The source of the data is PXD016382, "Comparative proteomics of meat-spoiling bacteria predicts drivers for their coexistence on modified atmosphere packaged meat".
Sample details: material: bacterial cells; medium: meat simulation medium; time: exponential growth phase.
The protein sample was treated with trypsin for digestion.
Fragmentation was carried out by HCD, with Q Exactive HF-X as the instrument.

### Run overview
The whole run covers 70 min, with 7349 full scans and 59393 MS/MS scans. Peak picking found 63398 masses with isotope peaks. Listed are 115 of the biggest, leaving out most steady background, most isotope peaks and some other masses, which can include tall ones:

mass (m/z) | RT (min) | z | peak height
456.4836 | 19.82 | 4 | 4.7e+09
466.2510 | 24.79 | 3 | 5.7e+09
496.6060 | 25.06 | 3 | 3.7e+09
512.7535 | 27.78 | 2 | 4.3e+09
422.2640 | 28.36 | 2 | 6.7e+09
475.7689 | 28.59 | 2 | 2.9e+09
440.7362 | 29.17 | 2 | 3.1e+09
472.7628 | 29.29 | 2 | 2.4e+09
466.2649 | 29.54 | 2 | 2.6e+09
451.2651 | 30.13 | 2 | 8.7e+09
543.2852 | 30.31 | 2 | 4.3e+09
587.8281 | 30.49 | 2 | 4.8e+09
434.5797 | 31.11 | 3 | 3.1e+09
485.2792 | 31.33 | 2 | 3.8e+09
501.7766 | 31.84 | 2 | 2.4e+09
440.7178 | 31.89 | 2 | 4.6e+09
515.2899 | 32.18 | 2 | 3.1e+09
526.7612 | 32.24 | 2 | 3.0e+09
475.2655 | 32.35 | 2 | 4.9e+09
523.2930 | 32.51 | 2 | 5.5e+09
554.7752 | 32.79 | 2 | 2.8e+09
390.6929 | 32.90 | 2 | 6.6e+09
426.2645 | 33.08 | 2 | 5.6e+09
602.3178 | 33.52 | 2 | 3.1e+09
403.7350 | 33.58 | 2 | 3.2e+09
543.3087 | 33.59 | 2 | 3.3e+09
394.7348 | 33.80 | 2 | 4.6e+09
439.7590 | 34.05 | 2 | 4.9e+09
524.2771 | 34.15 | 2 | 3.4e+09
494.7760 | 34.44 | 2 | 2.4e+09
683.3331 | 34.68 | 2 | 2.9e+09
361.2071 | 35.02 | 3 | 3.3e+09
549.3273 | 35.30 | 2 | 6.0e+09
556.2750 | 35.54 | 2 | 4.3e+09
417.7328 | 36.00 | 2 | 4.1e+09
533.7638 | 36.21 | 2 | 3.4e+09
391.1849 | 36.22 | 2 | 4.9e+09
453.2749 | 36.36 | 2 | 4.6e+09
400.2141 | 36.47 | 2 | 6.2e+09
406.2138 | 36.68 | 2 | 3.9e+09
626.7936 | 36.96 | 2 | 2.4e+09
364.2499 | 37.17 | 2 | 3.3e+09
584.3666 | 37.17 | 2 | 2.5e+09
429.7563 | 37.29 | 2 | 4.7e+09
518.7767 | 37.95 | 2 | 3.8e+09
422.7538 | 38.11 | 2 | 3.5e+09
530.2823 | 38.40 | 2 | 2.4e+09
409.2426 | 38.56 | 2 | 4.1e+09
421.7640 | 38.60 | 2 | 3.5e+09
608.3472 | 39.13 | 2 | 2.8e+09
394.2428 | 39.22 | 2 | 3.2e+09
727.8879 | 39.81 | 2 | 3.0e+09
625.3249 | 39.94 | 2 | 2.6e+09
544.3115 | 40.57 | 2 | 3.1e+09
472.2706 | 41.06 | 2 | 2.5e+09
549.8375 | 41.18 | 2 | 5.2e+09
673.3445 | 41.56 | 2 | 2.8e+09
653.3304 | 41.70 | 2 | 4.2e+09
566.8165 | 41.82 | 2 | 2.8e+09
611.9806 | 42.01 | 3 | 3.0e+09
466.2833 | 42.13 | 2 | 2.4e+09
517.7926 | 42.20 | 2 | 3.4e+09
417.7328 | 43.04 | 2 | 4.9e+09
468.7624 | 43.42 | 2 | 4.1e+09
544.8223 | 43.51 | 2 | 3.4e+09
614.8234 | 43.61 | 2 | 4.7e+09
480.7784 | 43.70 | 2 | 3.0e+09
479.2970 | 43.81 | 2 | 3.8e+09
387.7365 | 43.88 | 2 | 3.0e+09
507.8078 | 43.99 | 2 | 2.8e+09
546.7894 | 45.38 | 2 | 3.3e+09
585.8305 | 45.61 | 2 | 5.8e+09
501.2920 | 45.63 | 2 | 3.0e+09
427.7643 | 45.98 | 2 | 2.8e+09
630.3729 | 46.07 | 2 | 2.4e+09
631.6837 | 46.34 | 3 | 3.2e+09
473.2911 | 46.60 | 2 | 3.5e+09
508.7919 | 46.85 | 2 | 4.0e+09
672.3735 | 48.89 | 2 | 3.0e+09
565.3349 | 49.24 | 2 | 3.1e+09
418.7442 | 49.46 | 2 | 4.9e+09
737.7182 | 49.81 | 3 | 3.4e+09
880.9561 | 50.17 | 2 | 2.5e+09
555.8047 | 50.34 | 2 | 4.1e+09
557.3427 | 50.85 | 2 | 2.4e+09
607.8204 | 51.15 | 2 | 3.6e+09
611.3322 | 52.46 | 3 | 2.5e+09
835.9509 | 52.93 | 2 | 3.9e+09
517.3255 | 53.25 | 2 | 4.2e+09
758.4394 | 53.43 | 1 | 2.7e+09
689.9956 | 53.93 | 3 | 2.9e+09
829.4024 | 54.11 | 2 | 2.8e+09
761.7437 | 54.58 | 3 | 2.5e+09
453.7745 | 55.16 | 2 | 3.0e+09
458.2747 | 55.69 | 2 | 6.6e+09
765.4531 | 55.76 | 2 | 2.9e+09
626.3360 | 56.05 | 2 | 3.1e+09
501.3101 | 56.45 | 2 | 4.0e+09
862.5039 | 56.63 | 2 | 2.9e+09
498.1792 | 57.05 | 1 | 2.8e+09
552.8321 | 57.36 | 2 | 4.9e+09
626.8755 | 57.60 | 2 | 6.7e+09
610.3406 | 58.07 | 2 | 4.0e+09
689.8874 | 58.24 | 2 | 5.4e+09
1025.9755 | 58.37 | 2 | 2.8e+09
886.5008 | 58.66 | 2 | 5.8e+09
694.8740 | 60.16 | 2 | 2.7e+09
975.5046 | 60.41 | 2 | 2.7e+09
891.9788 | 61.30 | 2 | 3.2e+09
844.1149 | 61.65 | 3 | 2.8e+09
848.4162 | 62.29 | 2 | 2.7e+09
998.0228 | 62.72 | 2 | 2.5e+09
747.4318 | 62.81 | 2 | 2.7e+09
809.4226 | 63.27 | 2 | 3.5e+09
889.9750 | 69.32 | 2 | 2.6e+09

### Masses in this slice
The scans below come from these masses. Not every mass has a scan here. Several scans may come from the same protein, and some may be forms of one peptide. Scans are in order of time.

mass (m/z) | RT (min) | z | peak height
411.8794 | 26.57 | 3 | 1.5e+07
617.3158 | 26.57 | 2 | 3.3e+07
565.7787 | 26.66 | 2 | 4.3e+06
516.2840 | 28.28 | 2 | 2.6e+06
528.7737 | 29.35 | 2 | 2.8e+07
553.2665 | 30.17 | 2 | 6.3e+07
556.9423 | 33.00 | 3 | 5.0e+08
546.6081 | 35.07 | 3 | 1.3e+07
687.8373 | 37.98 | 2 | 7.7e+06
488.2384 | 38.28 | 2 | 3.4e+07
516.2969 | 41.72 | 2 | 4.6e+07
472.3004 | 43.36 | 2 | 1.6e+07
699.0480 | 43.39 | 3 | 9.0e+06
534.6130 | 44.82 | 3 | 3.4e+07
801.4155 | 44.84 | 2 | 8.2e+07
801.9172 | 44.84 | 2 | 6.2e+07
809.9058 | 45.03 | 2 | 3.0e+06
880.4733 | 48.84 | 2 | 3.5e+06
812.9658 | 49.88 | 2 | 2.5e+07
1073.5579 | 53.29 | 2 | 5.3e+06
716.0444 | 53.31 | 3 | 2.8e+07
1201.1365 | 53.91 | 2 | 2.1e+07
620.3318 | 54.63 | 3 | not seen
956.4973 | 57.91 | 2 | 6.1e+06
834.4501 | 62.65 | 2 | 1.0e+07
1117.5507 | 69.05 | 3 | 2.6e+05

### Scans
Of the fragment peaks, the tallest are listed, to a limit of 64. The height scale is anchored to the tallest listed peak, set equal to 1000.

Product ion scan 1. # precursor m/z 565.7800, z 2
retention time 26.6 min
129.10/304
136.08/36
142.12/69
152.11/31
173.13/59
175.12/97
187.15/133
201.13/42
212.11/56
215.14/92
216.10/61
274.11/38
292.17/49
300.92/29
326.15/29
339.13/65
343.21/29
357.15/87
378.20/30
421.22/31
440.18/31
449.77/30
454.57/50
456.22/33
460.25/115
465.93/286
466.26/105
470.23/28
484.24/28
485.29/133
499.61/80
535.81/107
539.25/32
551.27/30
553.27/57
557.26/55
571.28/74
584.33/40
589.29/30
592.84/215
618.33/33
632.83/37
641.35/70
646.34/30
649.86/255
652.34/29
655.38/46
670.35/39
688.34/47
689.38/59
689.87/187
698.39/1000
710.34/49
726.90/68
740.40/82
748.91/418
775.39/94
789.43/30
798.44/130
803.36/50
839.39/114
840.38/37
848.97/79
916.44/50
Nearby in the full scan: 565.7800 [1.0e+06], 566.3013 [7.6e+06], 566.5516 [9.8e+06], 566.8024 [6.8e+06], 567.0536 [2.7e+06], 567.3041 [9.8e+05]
Top hit: YKETVM(ox)MGR [toss-up, 50%]; YKETVMM(ox)GR [toss-up, 40%]
From: Adenylosuccinate lyase (purB, A0A9Q3SYY6)
Marked peaks (first sequence):
ion	m/z
immonium Y	136.08
y1	175.12
b2	292.17
b3	421.22
y8++	484.24
precursor-NH3++	557.26
y6-CH4SO	646.34
y6	710.34
y7-CH4SO	775.39
y7	839.39

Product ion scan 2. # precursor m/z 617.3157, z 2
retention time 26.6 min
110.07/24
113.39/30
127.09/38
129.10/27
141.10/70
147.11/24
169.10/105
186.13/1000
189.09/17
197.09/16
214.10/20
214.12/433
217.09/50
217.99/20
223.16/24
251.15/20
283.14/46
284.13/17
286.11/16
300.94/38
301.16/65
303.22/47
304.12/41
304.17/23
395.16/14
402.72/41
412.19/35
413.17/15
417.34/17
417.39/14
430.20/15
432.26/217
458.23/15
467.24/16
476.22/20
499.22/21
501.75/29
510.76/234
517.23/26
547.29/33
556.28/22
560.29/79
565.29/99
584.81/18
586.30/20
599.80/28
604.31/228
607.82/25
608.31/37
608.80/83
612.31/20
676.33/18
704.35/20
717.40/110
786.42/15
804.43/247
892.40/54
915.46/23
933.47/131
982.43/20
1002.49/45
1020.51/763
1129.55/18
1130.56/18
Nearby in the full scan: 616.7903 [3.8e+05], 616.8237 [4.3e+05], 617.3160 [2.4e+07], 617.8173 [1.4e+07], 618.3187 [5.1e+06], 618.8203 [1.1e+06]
Top hit: NVSESLGDERK [near certain, 99%]
From: Adenylosuccinate lyase (purB, A0A9Q3SYY6)
Marked peaks:
ion	m/z
y1-H2O	129.10
y1	147.11
a2	186.13
int. SE-CO	189.09
b2-NH3	197.09
b2	214.12
int. SE	217.09
b3-H2O	283.14
b3-NH3	284.13
int. SES-H2O	286.11
b3	301.16
y2	303.22
int. SES	304.12
y7++	402.72
b4-H2O	412.19
b4-NH3	413.17
b4	430.20
y3	432.26
y8-H2O++	458.23
y8++	467.24
b5-H2O	499.22
y9-H2O++	501.75
y9++	510.76
b5	517.23
y4	547.29
y10++	560.29
y5-H2O	586.30
y5	604.31
precursor-H2O++	608.31
precursor-NH3++	608.80
b6-H2O	612.31
y6	717.40
y7-H2O	786.42
y7	804.43
y8-H2O	915.46
y8	933.47
y9	1020.51

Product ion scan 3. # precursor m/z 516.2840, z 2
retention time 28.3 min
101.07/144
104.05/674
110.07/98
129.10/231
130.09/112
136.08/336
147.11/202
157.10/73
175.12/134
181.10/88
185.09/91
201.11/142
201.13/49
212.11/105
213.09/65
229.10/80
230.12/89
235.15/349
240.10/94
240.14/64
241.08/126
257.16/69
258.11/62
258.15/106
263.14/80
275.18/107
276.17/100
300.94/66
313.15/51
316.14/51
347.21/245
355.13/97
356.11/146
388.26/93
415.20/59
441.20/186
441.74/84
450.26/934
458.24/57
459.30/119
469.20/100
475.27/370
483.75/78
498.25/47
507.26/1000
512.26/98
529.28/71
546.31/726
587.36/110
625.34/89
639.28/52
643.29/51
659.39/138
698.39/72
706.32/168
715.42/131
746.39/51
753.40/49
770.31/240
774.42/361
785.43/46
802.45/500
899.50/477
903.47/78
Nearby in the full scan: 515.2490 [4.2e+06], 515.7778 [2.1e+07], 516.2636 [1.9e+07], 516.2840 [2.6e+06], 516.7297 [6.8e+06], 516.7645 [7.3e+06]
Top hit: MPSQQALQK with an M+1 precursor [very likely, 90%]
From: 16S rRNA (Guanine(966)-N(2))-methyltransferase RsmD (rsmD, A0A9Q3XV36)
Marked peaks:
ion	m/z
immonium Q	101.07
immonium M	104.05
y1-H2O	129.10
y1-NH3	130.09
y1	147.11
int. PS-CO	157.10
int. PS	185.09
a2	201.11
b2	229.10
y2-H2O	257.16
y2-NH3	258.15
y2	275.18
int. PSQ	313.15
b3	316.14
y3	388.26
int. SQQA	415.20
y8-NH3++	441.74
y8++	450.26
y4	459.30
precursor-NH3++	507.26
int. PSQQA	512.26
y5	587.36
int. PSQQAL	625.34
b6	643.29
y6-NH3	698.39
y6	715.42
y7-NH3	785.43
y7	802.45
y8	899.50

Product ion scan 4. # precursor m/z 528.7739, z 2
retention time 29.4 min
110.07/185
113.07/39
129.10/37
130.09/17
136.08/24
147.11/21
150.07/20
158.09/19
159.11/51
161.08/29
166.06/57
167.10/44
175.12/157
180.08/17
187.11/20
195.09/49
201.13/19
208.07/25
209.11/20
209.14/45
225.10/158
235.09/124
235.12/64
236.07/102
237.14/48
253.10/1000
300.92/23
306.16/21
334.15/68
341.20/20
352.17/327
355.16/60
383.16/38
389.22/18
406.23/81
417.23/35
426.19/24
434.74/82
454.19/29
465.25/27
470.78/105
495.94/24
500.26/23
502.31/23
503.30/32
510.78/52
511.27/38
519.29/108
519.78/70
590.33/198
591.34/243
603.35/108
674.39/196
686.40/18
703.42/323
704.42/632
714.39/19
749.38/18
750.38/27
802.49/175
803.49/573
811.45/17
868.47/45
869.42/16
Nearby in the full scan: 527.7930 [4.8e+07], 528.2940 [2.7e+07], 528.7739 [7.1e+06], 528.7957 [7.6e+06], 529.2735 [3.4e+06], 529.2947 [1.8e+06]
Top hit: GMGHATLVDR [near certain, 99%]
From: 16S rRNA (Guanine(966)-N(2))-methyltransferase RsmD (rsmD, A0A9Q3XV36)
Marked peaks:
ion	m/z
immonium H	110.07
y1-NH3	158.09
a2	161.08
y1	175.12
a4	355.16
b4	383.16
y3	389.22
y7++	406.23
y8++	434.74
b5	454.19
y9++	500.26
y5	603.35
y6	674.39
y7	811.45
y8	868.47

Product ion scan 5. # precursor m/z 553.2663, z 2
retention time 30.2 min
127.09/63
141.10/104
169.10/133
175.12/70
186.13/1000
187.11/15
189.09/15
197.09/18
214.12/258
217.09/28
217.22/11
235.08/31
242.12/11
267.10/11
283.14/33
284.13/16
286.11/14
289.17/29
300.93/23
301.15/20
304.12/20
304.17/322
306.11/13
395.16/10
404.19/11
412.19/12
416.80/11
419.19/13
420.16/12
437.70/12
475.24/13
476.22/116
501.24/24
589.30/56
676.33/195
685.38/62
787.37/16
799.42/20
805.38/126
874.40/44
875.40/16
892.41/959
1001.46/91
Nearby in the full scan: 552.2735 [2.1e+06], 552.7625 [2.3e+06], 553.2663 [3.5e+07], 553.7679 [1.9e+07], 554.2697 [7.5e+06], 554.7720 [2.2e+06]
Relative to scan 2, this peptide measures about 128.10 Da lighter. The peaks in common include scan 2's b2 and b3. Moved by the same mass: scan 2's y2 to 175.12 (y1 here), y3 to 304.17 (y2 here), y4 to 419.19 (y3 here), y5 to 476.22 (y4 here), y6 to 589.30 (y5 here).
Top hit: NVSESLGDER [near certain, 99%]
From: Adenylosuccinate lyase (purB, A0A9Q3SYY6)
Marked peaks:
ion	m/z
int. VS-H2O	169.10
y1	175.12
a2	186.13
int. VS	187.11
int. SE-CO	189.09
b2-NH3	197.09
b2	214.12
int. SE	217.09
b3-H2O	283.14
b3-NH3	284.13
b3	301.15
y2	304.17
b4-H2O	412.19
y3	419.19
y8-H2O++	437.70
y4	476.22
y5	589.30
y6	676.33
y7-H2O	787.37
y7	805.38
y8-H2O	874.40
y8	892.41

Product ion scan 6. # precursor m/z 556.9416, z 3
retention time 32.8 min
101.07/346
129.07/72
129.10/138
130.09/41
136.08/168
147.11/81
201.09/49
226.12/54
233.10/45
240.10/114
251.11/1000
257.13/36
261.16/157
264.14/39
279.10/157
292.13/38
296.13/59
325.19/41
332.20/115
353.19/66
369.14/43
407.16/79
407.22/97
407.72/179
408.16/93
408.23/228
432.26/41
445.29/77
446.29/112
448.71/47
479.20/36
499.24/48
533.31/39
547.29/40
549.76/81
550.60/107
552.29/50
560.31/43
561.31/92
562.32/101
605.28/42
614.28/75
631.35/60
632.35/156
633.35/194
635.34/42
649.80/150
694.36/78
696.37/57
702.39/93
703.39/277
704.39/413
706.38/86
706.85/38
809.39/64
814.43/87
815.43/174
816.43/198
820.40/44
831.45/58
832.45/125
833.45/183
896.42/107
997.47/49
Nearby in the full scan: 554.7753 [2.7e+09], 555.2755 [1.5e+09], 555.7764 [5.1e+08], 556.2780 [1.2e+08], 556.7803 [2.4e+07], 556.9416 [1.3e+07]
Top hit: no reliable match

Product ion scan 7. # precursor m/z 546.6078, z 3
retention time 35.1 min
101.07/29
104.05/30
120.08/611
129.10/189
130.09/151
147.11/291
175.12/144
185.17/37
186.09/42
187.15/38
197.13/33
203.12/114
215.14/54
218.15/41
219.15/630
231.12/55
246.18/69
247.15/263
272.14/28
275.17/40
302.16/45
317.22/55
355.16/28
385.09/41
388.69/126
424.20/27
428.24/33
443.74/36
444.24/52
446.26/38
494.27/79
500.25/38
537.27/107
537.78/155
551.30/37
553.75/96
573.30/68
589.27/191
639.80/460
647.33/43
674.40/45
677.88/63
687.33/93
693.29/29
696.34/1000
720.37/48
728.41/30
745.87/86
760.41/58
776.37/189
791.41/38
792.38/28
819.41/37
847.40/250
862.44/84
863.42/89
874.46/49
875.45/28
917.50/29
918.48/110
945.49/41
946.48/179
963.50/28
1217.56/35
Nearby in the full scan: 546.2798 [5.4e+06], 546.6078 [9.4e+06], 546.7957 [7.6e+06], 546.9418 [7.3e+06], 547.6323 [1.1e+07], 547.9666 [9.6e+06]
Top hit: FVLTASQDQSDRDR [near certain, 99%]
From: Zinc ABC transporter substrate-binding protein (KIJ12_01315, A0A9Q3XTL6)
Marked peaks:
ion	m/z
immonium Q	101.07
immonium F	120.08
y1	175.12
int. LT-CO	187.15
int. LT-H2O	197.13
int. LT	215.14
a2	219.15
b2	247.15
y2-H2O	272.14
y6++	388.69
y3-H2O	428.24
y9++	553.75
y10++	589.27
y11++	639.80
y12-H2O++	687.33
y12++	696.34
y13++	745.87
y6	776.37
precursor++	819.41
b8	862.44
Likely interfering peptide: RDEVFEAVK/2 at m/z 546.79, with y1 147.11, y2 246.18, y3 317.22, b4 500.25, b5 647.33, b7 847.40, b8 946.48

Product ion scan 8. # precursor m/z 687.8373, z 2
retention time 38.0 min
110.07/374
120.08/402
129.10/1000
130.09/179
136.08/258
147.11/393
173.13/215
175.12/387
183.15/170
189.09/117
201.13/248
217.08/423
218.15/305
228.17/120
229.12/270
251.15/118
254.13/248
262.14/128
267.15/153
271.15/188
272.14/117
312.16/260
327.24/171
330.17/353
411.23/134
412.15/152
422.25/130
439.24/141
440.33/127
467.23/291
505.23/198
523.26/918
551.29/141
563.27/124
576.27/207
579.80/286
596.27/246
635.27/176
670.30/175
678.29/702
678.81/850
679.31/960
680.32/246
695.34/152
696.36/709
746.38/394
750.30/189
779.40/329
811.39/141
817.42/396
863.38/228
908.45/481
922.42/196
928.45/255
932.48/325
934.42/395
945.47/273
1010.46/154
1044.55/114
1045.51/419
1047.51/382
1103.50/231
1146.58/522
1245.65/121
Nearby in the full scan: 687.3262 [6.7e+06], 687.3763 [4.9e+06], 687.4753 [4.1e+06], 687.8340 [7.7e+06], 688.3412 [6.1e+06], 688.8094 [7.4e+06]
Top hit: SEIHEVEEGFAK [near certain, 99%]
From: Adenylosuccinate lyase (purB, A0A9Q3SYY6)
Marked peaks:
ion	m/z
immonium H	110.07
immonium F	120.08
y1-H2O	129.10
y1-NH3	130.09
y1	147.11
a2	189.09
y2-NH3	201.13
b2	217.08
y2	218.15
int. EV	229.12
int. IH	251.15
b3-H2O	312.16
b3	330.17
y4	422.25
a4	439.24
b4	467.23
y9++	523.26
y5	551.29
y10++	579.80
b5	596.27
b6	695.34
y7	779.40
y8	908.45
b9	1010.46
y9	1045.51
Likely interfering peptide: KVVLAIDSDEER/2 at m/z 687.38, with y1 175.12, b2 228.17, b3 327.24, b4 440.33, y5 635.27, y6 750.30, y7 863.38, y8 934.42, y9 1047.51, y10 1146.58, y11 1245.65

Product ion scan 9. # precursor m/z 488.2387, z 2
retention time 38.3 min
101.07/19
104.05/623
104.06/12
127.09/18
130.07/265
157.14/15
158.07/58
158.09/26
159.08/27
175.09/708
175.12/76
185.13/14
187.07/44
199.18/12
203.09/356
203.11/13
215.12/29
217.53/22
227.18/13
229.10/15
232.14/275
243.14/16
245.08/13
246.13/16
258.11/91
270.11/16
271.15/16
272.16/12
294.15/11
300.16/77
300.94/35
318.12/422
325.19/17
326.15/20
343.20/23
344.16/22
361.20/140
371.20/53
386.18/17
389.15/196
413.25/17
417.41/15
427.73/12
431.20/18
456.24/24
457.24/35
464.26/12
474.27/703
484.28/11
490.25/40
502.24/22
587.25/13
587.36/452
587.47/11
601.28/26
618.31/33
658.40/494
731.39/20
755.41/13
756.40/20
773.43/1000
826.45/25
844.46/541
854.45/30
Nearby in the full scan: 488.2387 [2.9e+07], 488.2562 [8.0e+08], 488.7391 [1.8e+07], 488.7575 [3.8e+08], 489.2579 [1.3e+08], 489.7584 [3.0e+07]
Top hit: EDLQEWR [likely, 80%]; something else [long shot, 20%]
From: Adenylosuccinate lyase (purB, A0A9Q3SYY6), if the peptide is right
Marked peaks:
ion	m/z
immonium Q	101.07
y1-NH3	158.09
y1	175.12
b2	245.08
y3	490.25
y4-NH3	601.28
y4	618.31
y5	731.39
Likely interfering peptide: MADAIIEGR/2 at m/z 488.26, with b2 203.09, y2 232.14, b3 318.12, b4 389.15, y4 474.27, b5 502.24, y5 587.36, y6 658.40, y7 773.43, y8 844.46

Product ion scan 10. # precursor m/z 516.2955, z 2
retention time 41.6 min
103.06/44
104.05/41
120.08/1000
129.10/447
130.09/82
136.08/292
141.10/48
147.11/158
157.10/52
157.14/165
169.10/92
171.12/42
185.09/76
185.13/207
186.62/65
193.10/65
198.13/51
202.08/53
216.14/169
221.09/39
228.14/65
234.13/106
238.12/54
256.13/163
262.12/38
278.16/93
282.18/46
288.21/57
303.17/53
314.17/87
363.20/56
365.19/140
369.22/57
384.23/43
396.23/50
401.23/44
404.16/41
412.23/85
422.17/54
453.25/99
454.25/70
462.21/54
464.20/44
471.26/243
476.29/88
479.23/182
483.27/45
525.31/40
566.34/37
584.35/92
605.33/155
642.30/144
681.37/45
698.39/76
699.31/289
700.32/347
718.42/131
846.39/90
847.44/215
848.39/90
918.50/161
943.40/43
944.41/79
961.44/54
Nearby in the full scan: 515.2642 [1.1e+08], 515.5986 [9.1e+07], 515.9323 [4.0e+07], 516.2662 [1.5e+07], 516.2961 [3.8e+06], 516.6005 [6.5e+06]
Top hit: IAEIELSTR [near certain, 99%]
From: Adenylosuccinate lyase (purB, A0A9Q3SYY6)
Marked peaks:
ion	m/z
a2	157.14
b2	185.13
y5++	303.17
b3	314.17
y3	363.20
y4	476.29
y5	605.33
y6	718.42
y8	918.50
Likely interfering peptide: SKSPALNFGYNSMK/3 at m/z 515.26, with y1 147.11, b2 216.14, y2 278.16, y3 365.19, b5 471.26, y4 479.23, b6 584.35, y5 642.30, b7 698.39, y7 846.39

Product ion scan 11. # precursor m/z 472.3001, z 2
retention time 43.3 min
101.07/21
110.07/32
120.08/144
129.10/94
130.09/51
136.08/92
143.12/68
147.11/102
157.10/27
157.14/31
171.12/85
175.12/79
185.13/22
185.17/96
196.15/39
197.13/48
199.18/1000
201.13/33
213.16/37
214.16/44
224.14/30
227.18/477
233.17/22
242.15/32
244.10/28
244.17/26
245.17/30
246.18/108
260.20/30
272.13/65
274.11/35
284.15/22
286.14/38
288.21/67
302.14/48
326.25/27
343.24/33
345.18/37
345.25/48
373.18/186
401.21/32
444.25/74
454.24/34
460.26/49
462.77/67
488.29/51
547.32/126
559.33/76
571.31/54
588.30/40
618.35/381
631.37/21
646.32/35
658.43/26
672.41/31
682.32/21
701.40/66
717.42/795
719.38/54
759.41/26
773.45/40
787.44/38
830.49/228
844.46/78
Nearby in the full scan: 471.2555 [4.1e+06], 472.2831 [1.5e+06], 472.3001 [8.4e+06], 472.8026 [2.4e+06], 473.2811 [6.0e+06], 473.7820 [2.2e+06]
Top hit: LLVASDVVK [near certain, 99%]
From: Zinc ABC transporter substrate-binding protein (KIJ12_01315, A0A9Q3XTL6)
Marked peaks:
ion	m/z
y1-H2O	129.10
y1-NH3	130.09
int. VA-CO	143.12
y1	147.11
int. VA	171.12
int. LV-CO	185.17
a2	199.18
int. LV	213.16
b2	227.18
y2	246.18
int. ASD	274.11
int. SDV	302.14
b3	326.25
y3	345.25
int. VASD	373.18
int. SDVV	401.21
y5	547.32
y6	618.35
y7	717.42

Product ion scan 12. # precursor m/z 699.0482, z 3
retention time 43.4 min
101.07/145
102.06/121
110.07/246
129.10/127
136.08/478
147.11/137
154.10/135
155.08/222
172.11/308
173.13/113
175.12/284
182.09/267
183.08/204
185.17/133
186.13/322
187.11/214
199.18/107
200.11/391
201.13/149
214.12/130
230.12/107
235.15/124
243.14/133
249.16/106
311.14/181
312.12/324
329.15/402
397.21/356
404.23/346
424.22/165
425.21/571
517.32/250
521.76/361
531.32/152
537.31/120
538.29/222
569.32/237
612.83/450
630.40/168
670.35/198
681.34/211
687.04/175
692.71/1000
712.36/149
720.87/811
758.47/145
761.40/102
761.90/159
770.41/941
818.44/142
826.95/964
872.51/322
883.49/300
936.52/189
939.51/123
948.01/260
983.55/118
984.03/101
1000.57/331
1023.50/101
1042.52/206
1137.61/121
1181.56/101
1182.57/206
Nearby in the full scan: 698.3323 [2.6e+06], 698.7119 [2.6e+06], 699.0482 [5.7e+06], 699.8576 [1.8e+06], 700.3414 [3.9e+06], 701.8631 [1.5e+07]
Top hit: QAEILVTDSHQNQLLTQR with an M+1 precursor [near certain, 99%]
From: Zinc ABC transporter substrate-binding protein (KIJ12_01315, A0A9Q3XTL6)
Marked peaks:
ion	m/z
a1	101.07
immonium E	102.06
immonium H	110.07
a2	172.11
int. VT-CO	173.13
y1	175.12
b2-H2O	182.09
b2-NH3	183.08
b2	200.11
int. VT	201.13
int. TQ	230.12
int. EI	243.14
b3-H2O	311.14
b3-NH3	312.12
b3	329.15
y3	404.23
b4-H2O	424.22
b4-NH3	425.21
y4	517.32
b5-H2O	537.31
b5-NH3	538.29
y9++	569.32
y10++	612.83
y5	630.40
y11++	670.35
precursor-H2O+++	692.71
y12-NH3++	712.36
y12++	720.87
y6	758.47
y13-H2O++	761.40
y13-NH3++	761.90
y13++	770.41
y14-NH3++	818.44
y14++	826.95
y7	872.51
y15++	883.49
y16-NH3++	939.51
y16++	948.01
y8	1000.57

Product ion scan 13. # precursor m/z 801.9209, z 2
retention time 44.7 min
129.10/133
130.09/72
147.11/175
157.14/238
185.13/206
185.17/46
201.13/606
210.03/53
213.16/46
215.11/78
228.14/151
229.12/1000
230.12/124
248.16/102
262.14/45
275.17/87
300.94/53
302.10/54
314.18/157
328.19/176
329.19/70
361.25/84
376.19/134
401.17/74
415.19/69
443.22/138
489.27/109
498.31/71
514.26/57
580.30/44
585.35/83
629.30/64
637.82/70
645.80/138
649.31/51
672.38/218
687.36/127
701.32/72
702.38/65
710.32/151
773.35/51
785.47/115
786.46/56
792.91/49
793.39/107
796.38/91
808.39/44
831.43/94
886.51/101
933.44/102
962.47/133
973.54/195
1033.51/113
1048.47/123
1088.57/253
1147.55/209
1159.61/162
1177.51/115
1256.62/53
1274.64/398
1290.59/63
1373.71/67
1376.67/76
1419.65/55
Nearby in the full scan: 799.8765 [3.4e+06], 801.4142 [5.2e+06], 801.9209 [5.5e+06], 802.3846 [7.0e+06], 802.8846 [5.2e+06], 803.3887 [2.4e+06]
Top hit: DLVDADSTISSHLTK with an M+1 precursor [near certain, 99%]
From: Adenylosuccinate lyase (purB, A0A9Q3SYY6)
Marked peaks:
ion	m/z
y1-H2O	129.10
y1-NH3	130.09
y1	147.11
int. LV-CO	185.17
a2	201.13
int. LV	213.16
int. VD	215.11
b2	229.12
y2	248.16
int. DAD	302.10
b3	328.19
y3	361.25
int. VDAD	401.17
b4	443.22
y4	498.31
b5	514.26
y5	585.35
y12++	637.82
y6	672.38
y13++	687.36
y7	785.47
y8	886.51
y9	973.54
y10	1088.57
y11	1159.61
y12-H2O	1256.62
y12	1274.64
y13	1373.71

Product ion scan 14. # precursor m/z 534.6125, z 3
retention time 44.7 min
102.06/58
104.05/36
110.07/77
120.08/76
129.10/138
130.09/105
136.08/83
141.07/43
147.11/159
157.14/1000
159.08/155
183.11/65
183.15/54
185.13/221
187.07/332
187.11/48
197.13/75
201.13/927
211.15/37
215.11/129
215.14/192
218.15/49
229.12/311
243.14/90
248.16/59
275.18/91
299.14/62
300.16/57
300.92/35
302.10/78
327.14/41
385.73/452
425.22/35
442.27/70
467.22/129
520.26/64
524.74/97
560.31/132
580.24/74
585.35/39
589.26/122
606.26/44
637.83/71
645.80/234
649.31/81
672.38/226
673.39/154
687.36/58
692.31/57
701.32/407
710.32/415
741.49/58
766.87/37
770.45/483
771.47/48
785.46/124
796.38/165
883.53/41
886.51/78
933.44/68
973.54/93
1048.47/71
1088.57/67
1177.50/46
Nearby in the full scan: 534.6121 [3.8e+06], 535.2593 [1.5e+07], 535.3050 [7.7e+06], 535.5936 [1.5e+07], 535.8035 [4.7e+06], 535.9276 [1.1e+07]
Top hit: DLVDADSTISSHLTK [near certain, 99%]
From: Adenylosuccinate lyase (purB, A0A9Q3SYY6)
Marked peaks:
ion	m/z
immonium H	110.07
y1-H2O	129.10
y1-NH3	130.09
y1	147.11
a2	201.13
b2	229.12
y2	248.16
int. DAD	302.10
int. ISSH	425.22
y5	585.35
y12++	637.83
y6	672.38
y13++	687.36
y7	785.46
y8	886.51
y9	973.54
y10	1088.57
Likely interfering peptide: AIELEDHFENMGAK/3 at m/z 535.26, with b2 185.13, y2 218.15, y3 275.18, y5 520.26, y6 649.31, y7 796.38, y8 933.44, y9 1048.47, y10 1177.50

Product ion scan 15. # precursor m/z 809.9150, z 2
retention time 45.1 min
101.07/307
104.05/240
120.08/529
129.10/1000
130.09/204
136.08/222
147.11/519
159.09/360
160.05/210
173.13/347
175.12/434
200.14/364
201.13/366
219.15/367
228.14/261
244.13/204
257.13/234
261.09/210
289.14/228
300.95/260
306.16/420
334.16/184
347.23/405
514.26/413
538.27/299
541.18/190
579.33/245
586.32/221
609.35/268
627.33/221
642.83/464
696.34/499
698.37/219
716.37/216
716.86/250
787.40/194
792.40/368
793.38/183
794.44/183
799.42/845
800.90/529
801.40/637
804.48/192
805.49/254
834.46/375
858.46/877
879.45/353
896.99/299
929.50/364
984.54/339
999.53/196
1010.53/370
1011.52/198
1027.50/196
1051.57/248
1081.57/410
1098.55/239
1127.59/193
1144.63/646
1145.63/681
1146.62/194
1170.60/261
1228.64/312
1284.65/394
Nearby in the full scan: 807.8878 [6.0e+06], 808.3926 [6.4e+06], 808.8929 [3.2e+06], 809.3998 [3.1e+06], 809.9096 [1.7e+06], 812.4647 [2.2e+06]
Top hit: NVHYIATNNAQQVF [toss-up, 55%]; something else [toss-up, 45%]
From: Zinc ABC transporter substrate-binding protein (KIJ12_01315, A0A9Q3XTL6), if the peptide is right
Marked peaks:
ion	m/z
immonium Q	101.07
immonium F	120.08
immonium Y	136.08
b3-NH3	334.16
b9++	514.26
b5	627.33
b6	698.37
b7	799.42
precursor-H2O++	800.90
precursor-NH3++	801.40
b9	1027.50
b10	1098.55

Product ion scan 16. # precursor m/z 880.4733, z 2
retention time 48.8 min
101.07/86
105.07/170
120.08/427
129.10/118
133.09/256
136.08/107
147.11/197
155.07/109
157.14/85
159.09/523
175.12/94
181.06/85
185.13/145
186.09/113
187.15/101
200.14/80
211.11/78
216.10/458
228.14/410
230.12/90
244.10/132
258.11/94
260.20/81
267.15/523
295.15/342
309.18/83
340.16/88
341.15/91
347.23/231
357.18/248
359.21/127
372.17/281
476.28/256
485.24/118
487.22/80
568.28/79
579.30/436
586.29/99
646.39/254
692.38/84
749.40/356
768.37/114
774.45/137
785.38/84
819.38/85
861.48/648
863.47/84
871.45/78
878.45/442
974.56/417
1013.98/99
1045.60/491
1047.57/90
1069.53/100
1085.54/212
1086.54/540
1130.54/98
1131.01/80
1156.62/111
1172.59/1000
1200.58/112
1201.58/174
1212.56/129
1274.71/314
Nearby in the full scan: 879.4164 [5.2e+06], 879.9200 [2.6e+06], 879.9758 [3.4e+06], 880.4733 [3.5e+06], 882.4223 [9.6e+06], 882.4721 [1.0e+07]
Top hit: LNEQTQALSQGIESLK with an M+1 precursor [near certain, 99%]
From: Zinc ABC transporter substrate-binding protein (KIJ12_01315, A0A9Q3XTL6)
Marked peaks:
ion	m/z
immonium Q	101.07
y1-H2O	129.10
y1	147.11
a2	200.14
b2-NH3	211.11
b2	228.14
y2	260.20
b3-NH3	340.16
y3	347.23
b3	357.18
y4	476.28
b4	485.24
b5-H2O	568.28
b5	586.29
y6	646.39
b7-NH3	768.37
y7	774.45
y8	861.48
y9	974.56
y10	1045.60
y11-NH3	1156.62
y12	1274.71

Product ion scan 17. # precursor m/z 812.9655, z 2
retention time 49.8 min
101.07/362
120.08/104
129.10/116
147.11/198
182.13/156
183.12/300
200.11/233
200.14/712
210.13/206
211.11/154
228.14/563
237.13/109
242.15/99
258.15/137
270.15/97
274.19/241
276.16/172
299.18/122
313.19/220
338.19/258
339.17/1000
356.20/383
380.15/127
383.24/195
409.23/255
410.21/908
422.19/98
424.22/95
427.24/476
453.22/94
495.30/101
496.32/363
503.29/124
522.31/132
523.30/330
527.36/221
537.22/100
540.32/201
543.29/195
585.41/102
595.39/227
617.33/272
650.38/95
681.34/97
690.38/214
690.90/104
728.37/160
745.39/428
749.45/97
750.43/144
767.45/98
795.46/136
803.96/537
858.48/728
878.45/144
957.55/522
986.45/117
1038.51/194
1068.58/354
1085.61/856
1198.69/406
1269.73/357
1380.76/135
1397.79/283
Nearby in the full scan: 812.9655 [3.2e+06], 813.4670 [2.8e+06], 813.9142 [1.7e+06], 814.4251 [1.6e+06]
Top hit: QVQAIQVIQNNIEK [near certain, 99%]
From: 16S rRNA (Guanine(966)-N(2))-methyltransferase RsmD (rsmD, A0A9Q3XV36)
Marked peaks:
ion	m/z
a1	101.07
y1-H2O	129.10
y1	147.11
int. QA	200.11
a2	200.14
b2-H2O	210.13
b2-NH3	211.11
b2	228.14
int. IQ	242.15
y2-H2O	258.15
y2	276.16
int. VQA	299.18
int. QAI	313.19
b3-H2O	338.19
b3-NH3	339.17
b3	356.20
b4-H2O	409.23
b4-NH3	410.21
b4	427.24
y4	503.29
b5-H2O	522.31
b5-NH3	523.30
b5	540.32
y5	617.33
b6-H2O	650.38
y6-NH3	728.37
y6	745.39
b7-NH3	750.43
b7	767.45
precursor-H2O++	803.96
y7	858.48
y8	957.55
y9-NH3	1068.58
y9	1085.61
y10	1198.69
y11	1269.73
y12-NH3	1380.76
y12	1397.79

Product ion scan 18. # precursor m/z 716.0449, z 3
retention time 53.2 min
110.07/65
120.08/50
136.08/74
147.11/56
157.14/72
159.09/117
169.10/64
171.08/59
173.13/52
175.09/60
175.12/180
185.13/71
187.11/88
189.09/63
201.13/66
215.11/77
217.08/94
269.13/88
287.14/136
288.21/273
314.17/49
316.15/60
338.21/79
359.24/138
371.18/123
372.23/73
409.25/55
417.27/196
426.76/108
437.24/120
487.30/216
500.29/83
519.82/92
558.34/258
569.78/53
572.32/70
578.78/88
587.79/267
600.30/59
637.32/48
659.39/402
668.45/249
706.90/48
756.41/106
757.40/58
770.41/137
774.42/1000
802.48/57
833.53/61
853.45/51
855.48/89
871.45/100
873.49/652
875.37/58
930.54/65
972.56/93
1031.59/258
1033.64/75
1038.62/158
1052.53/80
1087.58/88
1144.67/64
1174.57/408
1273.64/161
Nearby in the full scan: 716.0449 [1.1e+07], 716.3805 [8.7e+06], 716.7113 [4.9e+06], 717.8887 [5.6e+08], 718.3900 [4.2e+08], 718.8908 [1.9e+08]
Top hit: WIHYGLTSTDVVDTAQALR [near certain, 99%]
From: Adenylosuccinate lyase (purB, A0A9Q3SYY6)
Marked peaks:
ion	m/z
immonium H	110.07
immonium Y	136.08
int. AL-CO	157.14
immonium W	159.09
int. TS-H2O	171.08
y1	175.12
int. AL	185.13
int. DV-CO	187.11
int. TS	189.09
int. DV	215.11
int. TD	217.08
y2	288.21
int. DVV	314.17
int. TDV	316.15
y3	359.24
b3	437.24
y4	487.30
y5	558.34
b10-H2O++	578.78
b10++	587.79
b4	600.30
b11++	637.32
y6	659.39
y7-H2O	756.41
y7-NH3	757.40
b6	770.41
y7	774.42
b7-H2O	853.45
y8-H2O	855.48
b7	871.45
y8	873.49
y9	972.56
y10	1087.58
b10	1174.57
b11	1273.64
Likely interfering peptide: AGSAITQDLSGGLLK/2 at m/z 715.91, with y1 147.11, b4 287.14, y8 802.48, y9 930.54, y10 1031.59, y11 1144.67

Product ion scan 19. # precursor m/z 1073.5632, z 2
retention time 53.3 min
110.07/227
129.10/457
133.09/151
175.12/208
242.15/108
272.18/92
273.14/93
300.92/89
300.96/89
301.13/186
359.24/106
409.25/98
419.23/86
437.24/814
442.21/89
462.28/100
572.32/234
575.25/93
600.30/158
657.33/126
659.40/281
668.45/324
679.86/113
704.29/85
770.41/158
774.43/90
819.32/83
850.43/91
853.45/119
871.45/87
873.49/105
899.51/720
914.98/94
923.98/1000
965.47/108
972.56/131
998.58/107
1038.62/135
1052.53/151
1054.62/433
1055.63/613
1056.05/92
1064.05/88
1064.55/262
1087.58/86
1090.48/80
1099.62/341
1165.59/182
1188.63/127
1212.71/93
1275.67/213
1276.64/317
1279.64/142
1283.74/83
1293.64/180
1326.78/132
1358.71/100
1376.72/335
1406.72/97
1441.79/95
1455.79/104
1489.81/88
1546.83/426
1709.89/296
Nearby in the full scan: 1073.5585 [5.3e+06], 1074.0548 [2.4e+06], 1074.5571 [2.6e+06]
The same neutral mass as scan 18, in a different charge state and at about the same time. Recurring here: scan 18's b7, y1, y3, y6, y7, y8, y9 and y10.
Top hit: WIHYGLTSTDVVDTAQALR [near certain, 99%]
From: Adenylosuccinate lyase (purB, A0A9Q3SYY6)
Marked peaks:
ion	m/z
immonium H	110.07
y1	175.12
a2	272.18
int. HY-CO	273.14
int. HY	301.13
y3	359.24
b3-H2O	419.23
b3	437.24
b4	600.30
b5	657.33
y6	659.40
y13-H2O++	679.86
b6	770.41
y7	774.43
b7-H2O	853.45
b7	871.45
y8	873.49
y17-H2O++	914.98
y17++	923.98
y9	972.56
precursor-H2O++	1064.55
y10	1087.58
y11	1188.63
y12	1275.67
y13-H2O	1358.71
y13	1376.72
y14	1489.81
y15	1546.83
y16	1709.89
Likely interfering peptide: GMSVTDTGDAITVPVGEATLGR/2 at m/z 1074.05, with y9 899.51, y10 998.58, y11 1099.62, y12 1212.71, y13 1283.74, y15 1455.79

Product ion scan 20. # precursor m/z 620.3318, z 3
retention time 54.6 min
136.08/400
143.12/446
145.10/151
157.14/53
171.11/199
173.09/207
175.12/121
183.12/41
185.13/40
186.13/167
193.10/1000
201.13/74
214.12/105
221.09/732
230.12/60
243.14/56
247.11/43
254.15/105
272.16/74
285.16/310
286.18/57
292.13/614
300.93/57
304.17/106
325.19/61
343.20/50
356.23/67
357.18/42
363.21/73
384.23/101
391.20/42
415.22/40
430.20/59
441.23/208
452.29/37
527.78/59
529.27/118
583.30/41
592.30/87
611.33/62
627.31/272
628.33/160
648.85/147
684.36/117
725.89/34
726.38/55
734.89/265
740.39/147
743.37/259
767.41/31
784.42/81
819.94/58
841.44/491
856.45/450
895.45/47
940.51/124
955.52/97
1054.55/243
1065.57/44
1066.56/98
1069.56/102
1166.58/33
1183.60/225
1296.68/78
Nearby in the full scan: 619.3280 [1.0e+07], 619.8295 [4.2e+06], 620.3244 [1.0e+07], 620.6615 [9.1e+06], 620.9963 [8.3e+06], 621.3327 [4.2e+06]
Top hit: GYAVTALENVTLWHER [very likely, 90%]
From: Adenylosuccinate lyase (purB, A0A9Q3SYY6)
Marked peaks:
ion	m/z
immonium Y	136.08
int. AV-CO	143.12
int. TA-CO	145.10
int. AL-CO	157.14
int. AV	171.11
int. TA	173.09
y1	175.12
int. VT-H2O	183.12
int. AL	185.13
int. NV-CO	186.13
a2	193.10
int. VT	201.13
int. NV	214.12
b2	221.09
int. LE	243.14
int. AVT-H2O	254.15
int. AVT	272.16
b3	292.13
y2	304.17
int. AVTA	343.20
int. LEN	357.18
a4	363.21
b4	391.20
int. TALE	415.22
y3	441.23
y8++	527.78
y9-H2O++	583.30
y9++	592.30
y4	627.31
y10++	648.85
y11++	684.36
y12-H2O++	725.89
y12-NH3++	726.38
y12++	734.89
y5	740.39
y13++	784.42
y14++	819.94
y6	841.44
y7	940.51
y8	1054.55
y9	1183.60
y10	1296.68

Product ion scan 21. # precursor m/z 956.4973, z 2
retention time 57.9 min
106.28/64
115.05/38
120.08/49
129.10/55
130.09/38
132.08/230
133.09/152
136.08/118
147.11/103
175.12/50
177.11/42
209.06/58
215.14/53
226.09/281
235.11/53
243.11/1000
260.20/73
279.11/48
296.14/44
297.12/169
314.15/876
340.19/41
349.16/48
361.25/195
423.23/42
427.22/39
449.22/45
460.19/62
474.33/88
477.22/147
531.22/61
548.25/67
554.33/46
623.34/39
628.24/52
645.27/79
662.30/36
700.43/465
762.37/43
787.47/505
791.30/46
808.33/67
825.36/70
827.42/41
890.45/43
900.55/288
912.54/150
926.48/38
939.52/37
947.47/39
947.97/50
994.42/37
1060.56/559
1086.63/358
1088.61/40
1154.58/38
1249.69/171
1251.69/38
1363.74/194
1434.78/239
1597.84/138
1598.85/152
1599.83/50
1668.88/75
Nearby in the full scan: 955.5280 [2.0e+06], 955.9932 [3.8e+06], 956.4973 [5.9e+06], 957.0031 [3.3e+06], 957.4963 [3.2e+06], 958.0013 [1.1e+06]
Top hit: NQAYANYWLSPEITLK with an M+1 precursor [near certain, 99%]
From: Zinc ABC transporter substrate-binding protein (KIJ12_01315, A0A9Q3XTL6)
Marked peaks:
ion	m/z
y1-H2O	129.10
y1-NH3	130.09
immonium Y	136.08
y1	147.11
int. IT	215.14
b2-NH3	226.09
int. AY	235.11
b2	243.11
y2	260.20
b3-H2O	296.14
b3-NH3	297.12
b3	314.15
int. PEI	340.19
int. YAN	349.16
y3	361.25
int. LSPE	427.22
a4	449.22
b4-NH3	460.19
y4	474.33
b4	477.22
b5-NH3	531.22
b5	548.25
int. PEITL	554.33
b6-NH3	645.27
b6	662.30
y6	700.43
y7	787.47
b7-NH3	808.33
b7	825.36
y8	900.55
b8-NH3	994.42
y9	1086.63
y10	1249.69
y11	1363.74
y12	1434.78
y13	1597.84
y13 isotope	1598.85
y14	1668.88

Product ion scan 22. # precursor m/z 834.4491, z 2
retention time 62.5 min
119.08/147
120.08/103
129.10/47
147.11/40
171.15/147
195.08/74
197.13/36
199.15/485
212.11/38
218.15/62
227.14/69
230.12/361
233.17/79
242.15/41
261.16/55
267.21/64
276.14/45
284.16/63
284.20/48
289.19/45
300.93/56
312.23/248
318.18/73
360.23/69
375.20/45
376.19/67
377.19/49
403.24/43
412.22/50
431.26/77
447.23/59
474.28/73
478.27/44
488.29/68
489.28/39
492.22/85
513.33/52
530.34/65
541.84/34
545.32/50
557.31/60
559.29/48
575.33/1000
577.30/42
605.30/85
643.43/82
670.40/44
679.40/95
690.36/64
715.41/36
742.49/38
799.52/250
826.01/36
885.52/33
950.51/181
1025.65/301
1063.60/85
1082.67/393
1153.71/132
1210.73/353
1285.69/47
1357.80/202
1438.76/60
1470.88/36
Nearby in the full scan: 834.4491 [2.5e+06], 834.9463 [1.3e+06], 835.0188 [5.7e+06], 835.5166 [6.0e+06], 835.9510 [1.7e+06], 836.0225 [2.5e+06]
Top hit: TQFDLIFLDPPYAK [near certain, 99%]
From: 16S rRNA (Guanine(966)-N(2))-methyltransferase RsmD (rsmD, A0A9Q3XV36)
Marked peaks:
ion	m/z
immonium F	120.08
y1-H2O	129.10
y1	147.11
b2-H2O	212.11
y2	218.15
b2	230.12
int. FDL	376.19
b3	377.19
y4	478.27
int. FDLI	489.28
b4	492.22
y5	575.33
b5	605.30
y6	690.36
y8	950.51
y9	1063.60
y12	1438.76

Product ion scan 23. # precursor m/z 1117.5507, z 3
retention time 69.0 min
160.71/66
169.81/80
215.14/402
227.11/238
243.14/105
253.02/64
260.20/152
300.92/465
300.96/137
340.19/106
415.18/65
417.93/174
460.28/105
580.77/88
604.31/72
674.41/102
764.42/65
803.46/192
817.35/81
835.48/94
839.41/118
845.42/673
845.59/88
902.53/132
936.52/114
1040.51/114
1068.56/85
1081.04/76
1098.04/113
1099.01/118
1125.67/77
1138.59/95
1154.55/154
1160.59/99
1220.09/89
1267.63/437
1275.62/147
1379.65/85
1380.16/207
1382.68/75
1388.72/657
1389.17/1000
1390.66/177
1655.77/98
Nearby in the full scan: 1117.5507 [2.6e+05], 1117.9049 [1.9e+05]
Top hit: no confident match

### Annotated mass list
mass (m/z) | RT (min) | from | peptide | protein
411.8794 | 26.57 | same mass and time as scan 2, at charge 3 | NVSESLGDERK | purB
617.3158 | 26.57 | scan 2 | NVSESLGDERK | purB
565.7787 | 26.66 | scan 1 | YKETVM(ox)MGR (site uncertain) | purB
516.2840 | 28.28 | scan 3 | MPSQQALQK with an M+1 precursor | rsmD
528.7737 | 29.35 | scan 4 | GMGHATLVDR | rsmD
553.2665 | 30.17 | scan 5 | NVSESLGDER | purB
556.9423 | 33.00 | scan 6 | not assigned | -
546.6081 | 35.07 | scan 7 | FVLTASQDQSDRDR | Zinc ABC transporter substrate-binding protein (A0A9Q3XTL6)
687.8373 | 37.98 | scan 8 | SEIHEVEEGFAK | purB
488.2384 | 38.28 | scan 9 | EDLQEWR (uncertain) | purB, if the peptide is right
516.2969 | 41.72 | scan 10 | IAEIELSTR | purB
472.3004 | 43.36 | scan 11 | LLVASDVVK | Zinc ABC transporter substrate-binding protein (A0A9Q3XTL6)
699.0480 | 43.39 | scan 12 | QAEILVTDSHQNQLLTQR with an M+1 precursor | Zinc ABC transporter substrate-binding protein (A0A9Q3XTL6)
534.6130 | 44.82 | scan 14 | DLVDADSTISSHLTK | purB
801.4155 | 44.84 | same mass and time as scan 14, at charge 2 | DLVDADSTISSHLTK | purB
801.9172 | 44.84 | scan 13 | DLVDADSTISSHLTK with an M+1 precursor | purB
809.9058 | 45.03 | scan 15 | NVHYIATNNAQQVF (uncertain) | Zinc ABC transporter substrate-binding protein (A0A9Q3XTL6), if the peptide is right
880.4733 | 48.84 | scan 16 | LNEQTQALSQGIESLK with an M+1 precursor | Zinc ABC transporter substrate-binding protein (A0A9Q3XTL6)
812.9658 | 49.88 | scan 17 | QVQAIQVIQNNIEK | rsmD
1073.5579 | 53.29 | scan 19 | WIHYGLTSTDVVDTAQALR | purB
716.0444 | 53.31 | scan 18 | WIHYGLTSTDVVDTAQALR | purB
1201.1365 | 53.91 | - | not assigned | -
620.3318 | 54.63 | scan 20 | GYAVTALENVTLWHER | purB
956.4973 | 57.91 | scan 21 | NQAYANYWLSPEITLK with an M+1 precursor | Zinc ABC transporter substrate-binding protein (A0A9Q3XTL6)
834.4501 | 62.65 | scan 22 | TQFDLIFLDPPYAK | rsmD
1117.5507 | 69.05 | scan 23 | not assigned | -

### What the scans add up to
- Scans 1, 2, 5, 8, 10, 13, 14, 18, 19 and 20: 8 peptides of Adenylosuccinate lyase (purB, A0A9Q3SYY6). These scans cover residues 59-67, 76-105, 131-139, 246-257, 286-301 and 391-405 of its 431 residues. Scan 9 may belong here too.
- Scans 3, 4, 17 and 22: 4 peptides of 16S rRNA (Guanine(966)-N(2))-methyltransferase RsmD (rsmD, A0A9Q3XV36). These scans cover residues 63-86, 98-106 and 112-125 of its 185 residues.
- Scans 7, 11, 12, 16 and 21: 5 peptides of Zinc ABC transporter substrate-binding protein (KIJ12_01315, A0A9Q3XTL6). These scans cover residues 79-96, 105-129, 156-171 and 223-236 of its 284 residues. Scan 15 may belong here too.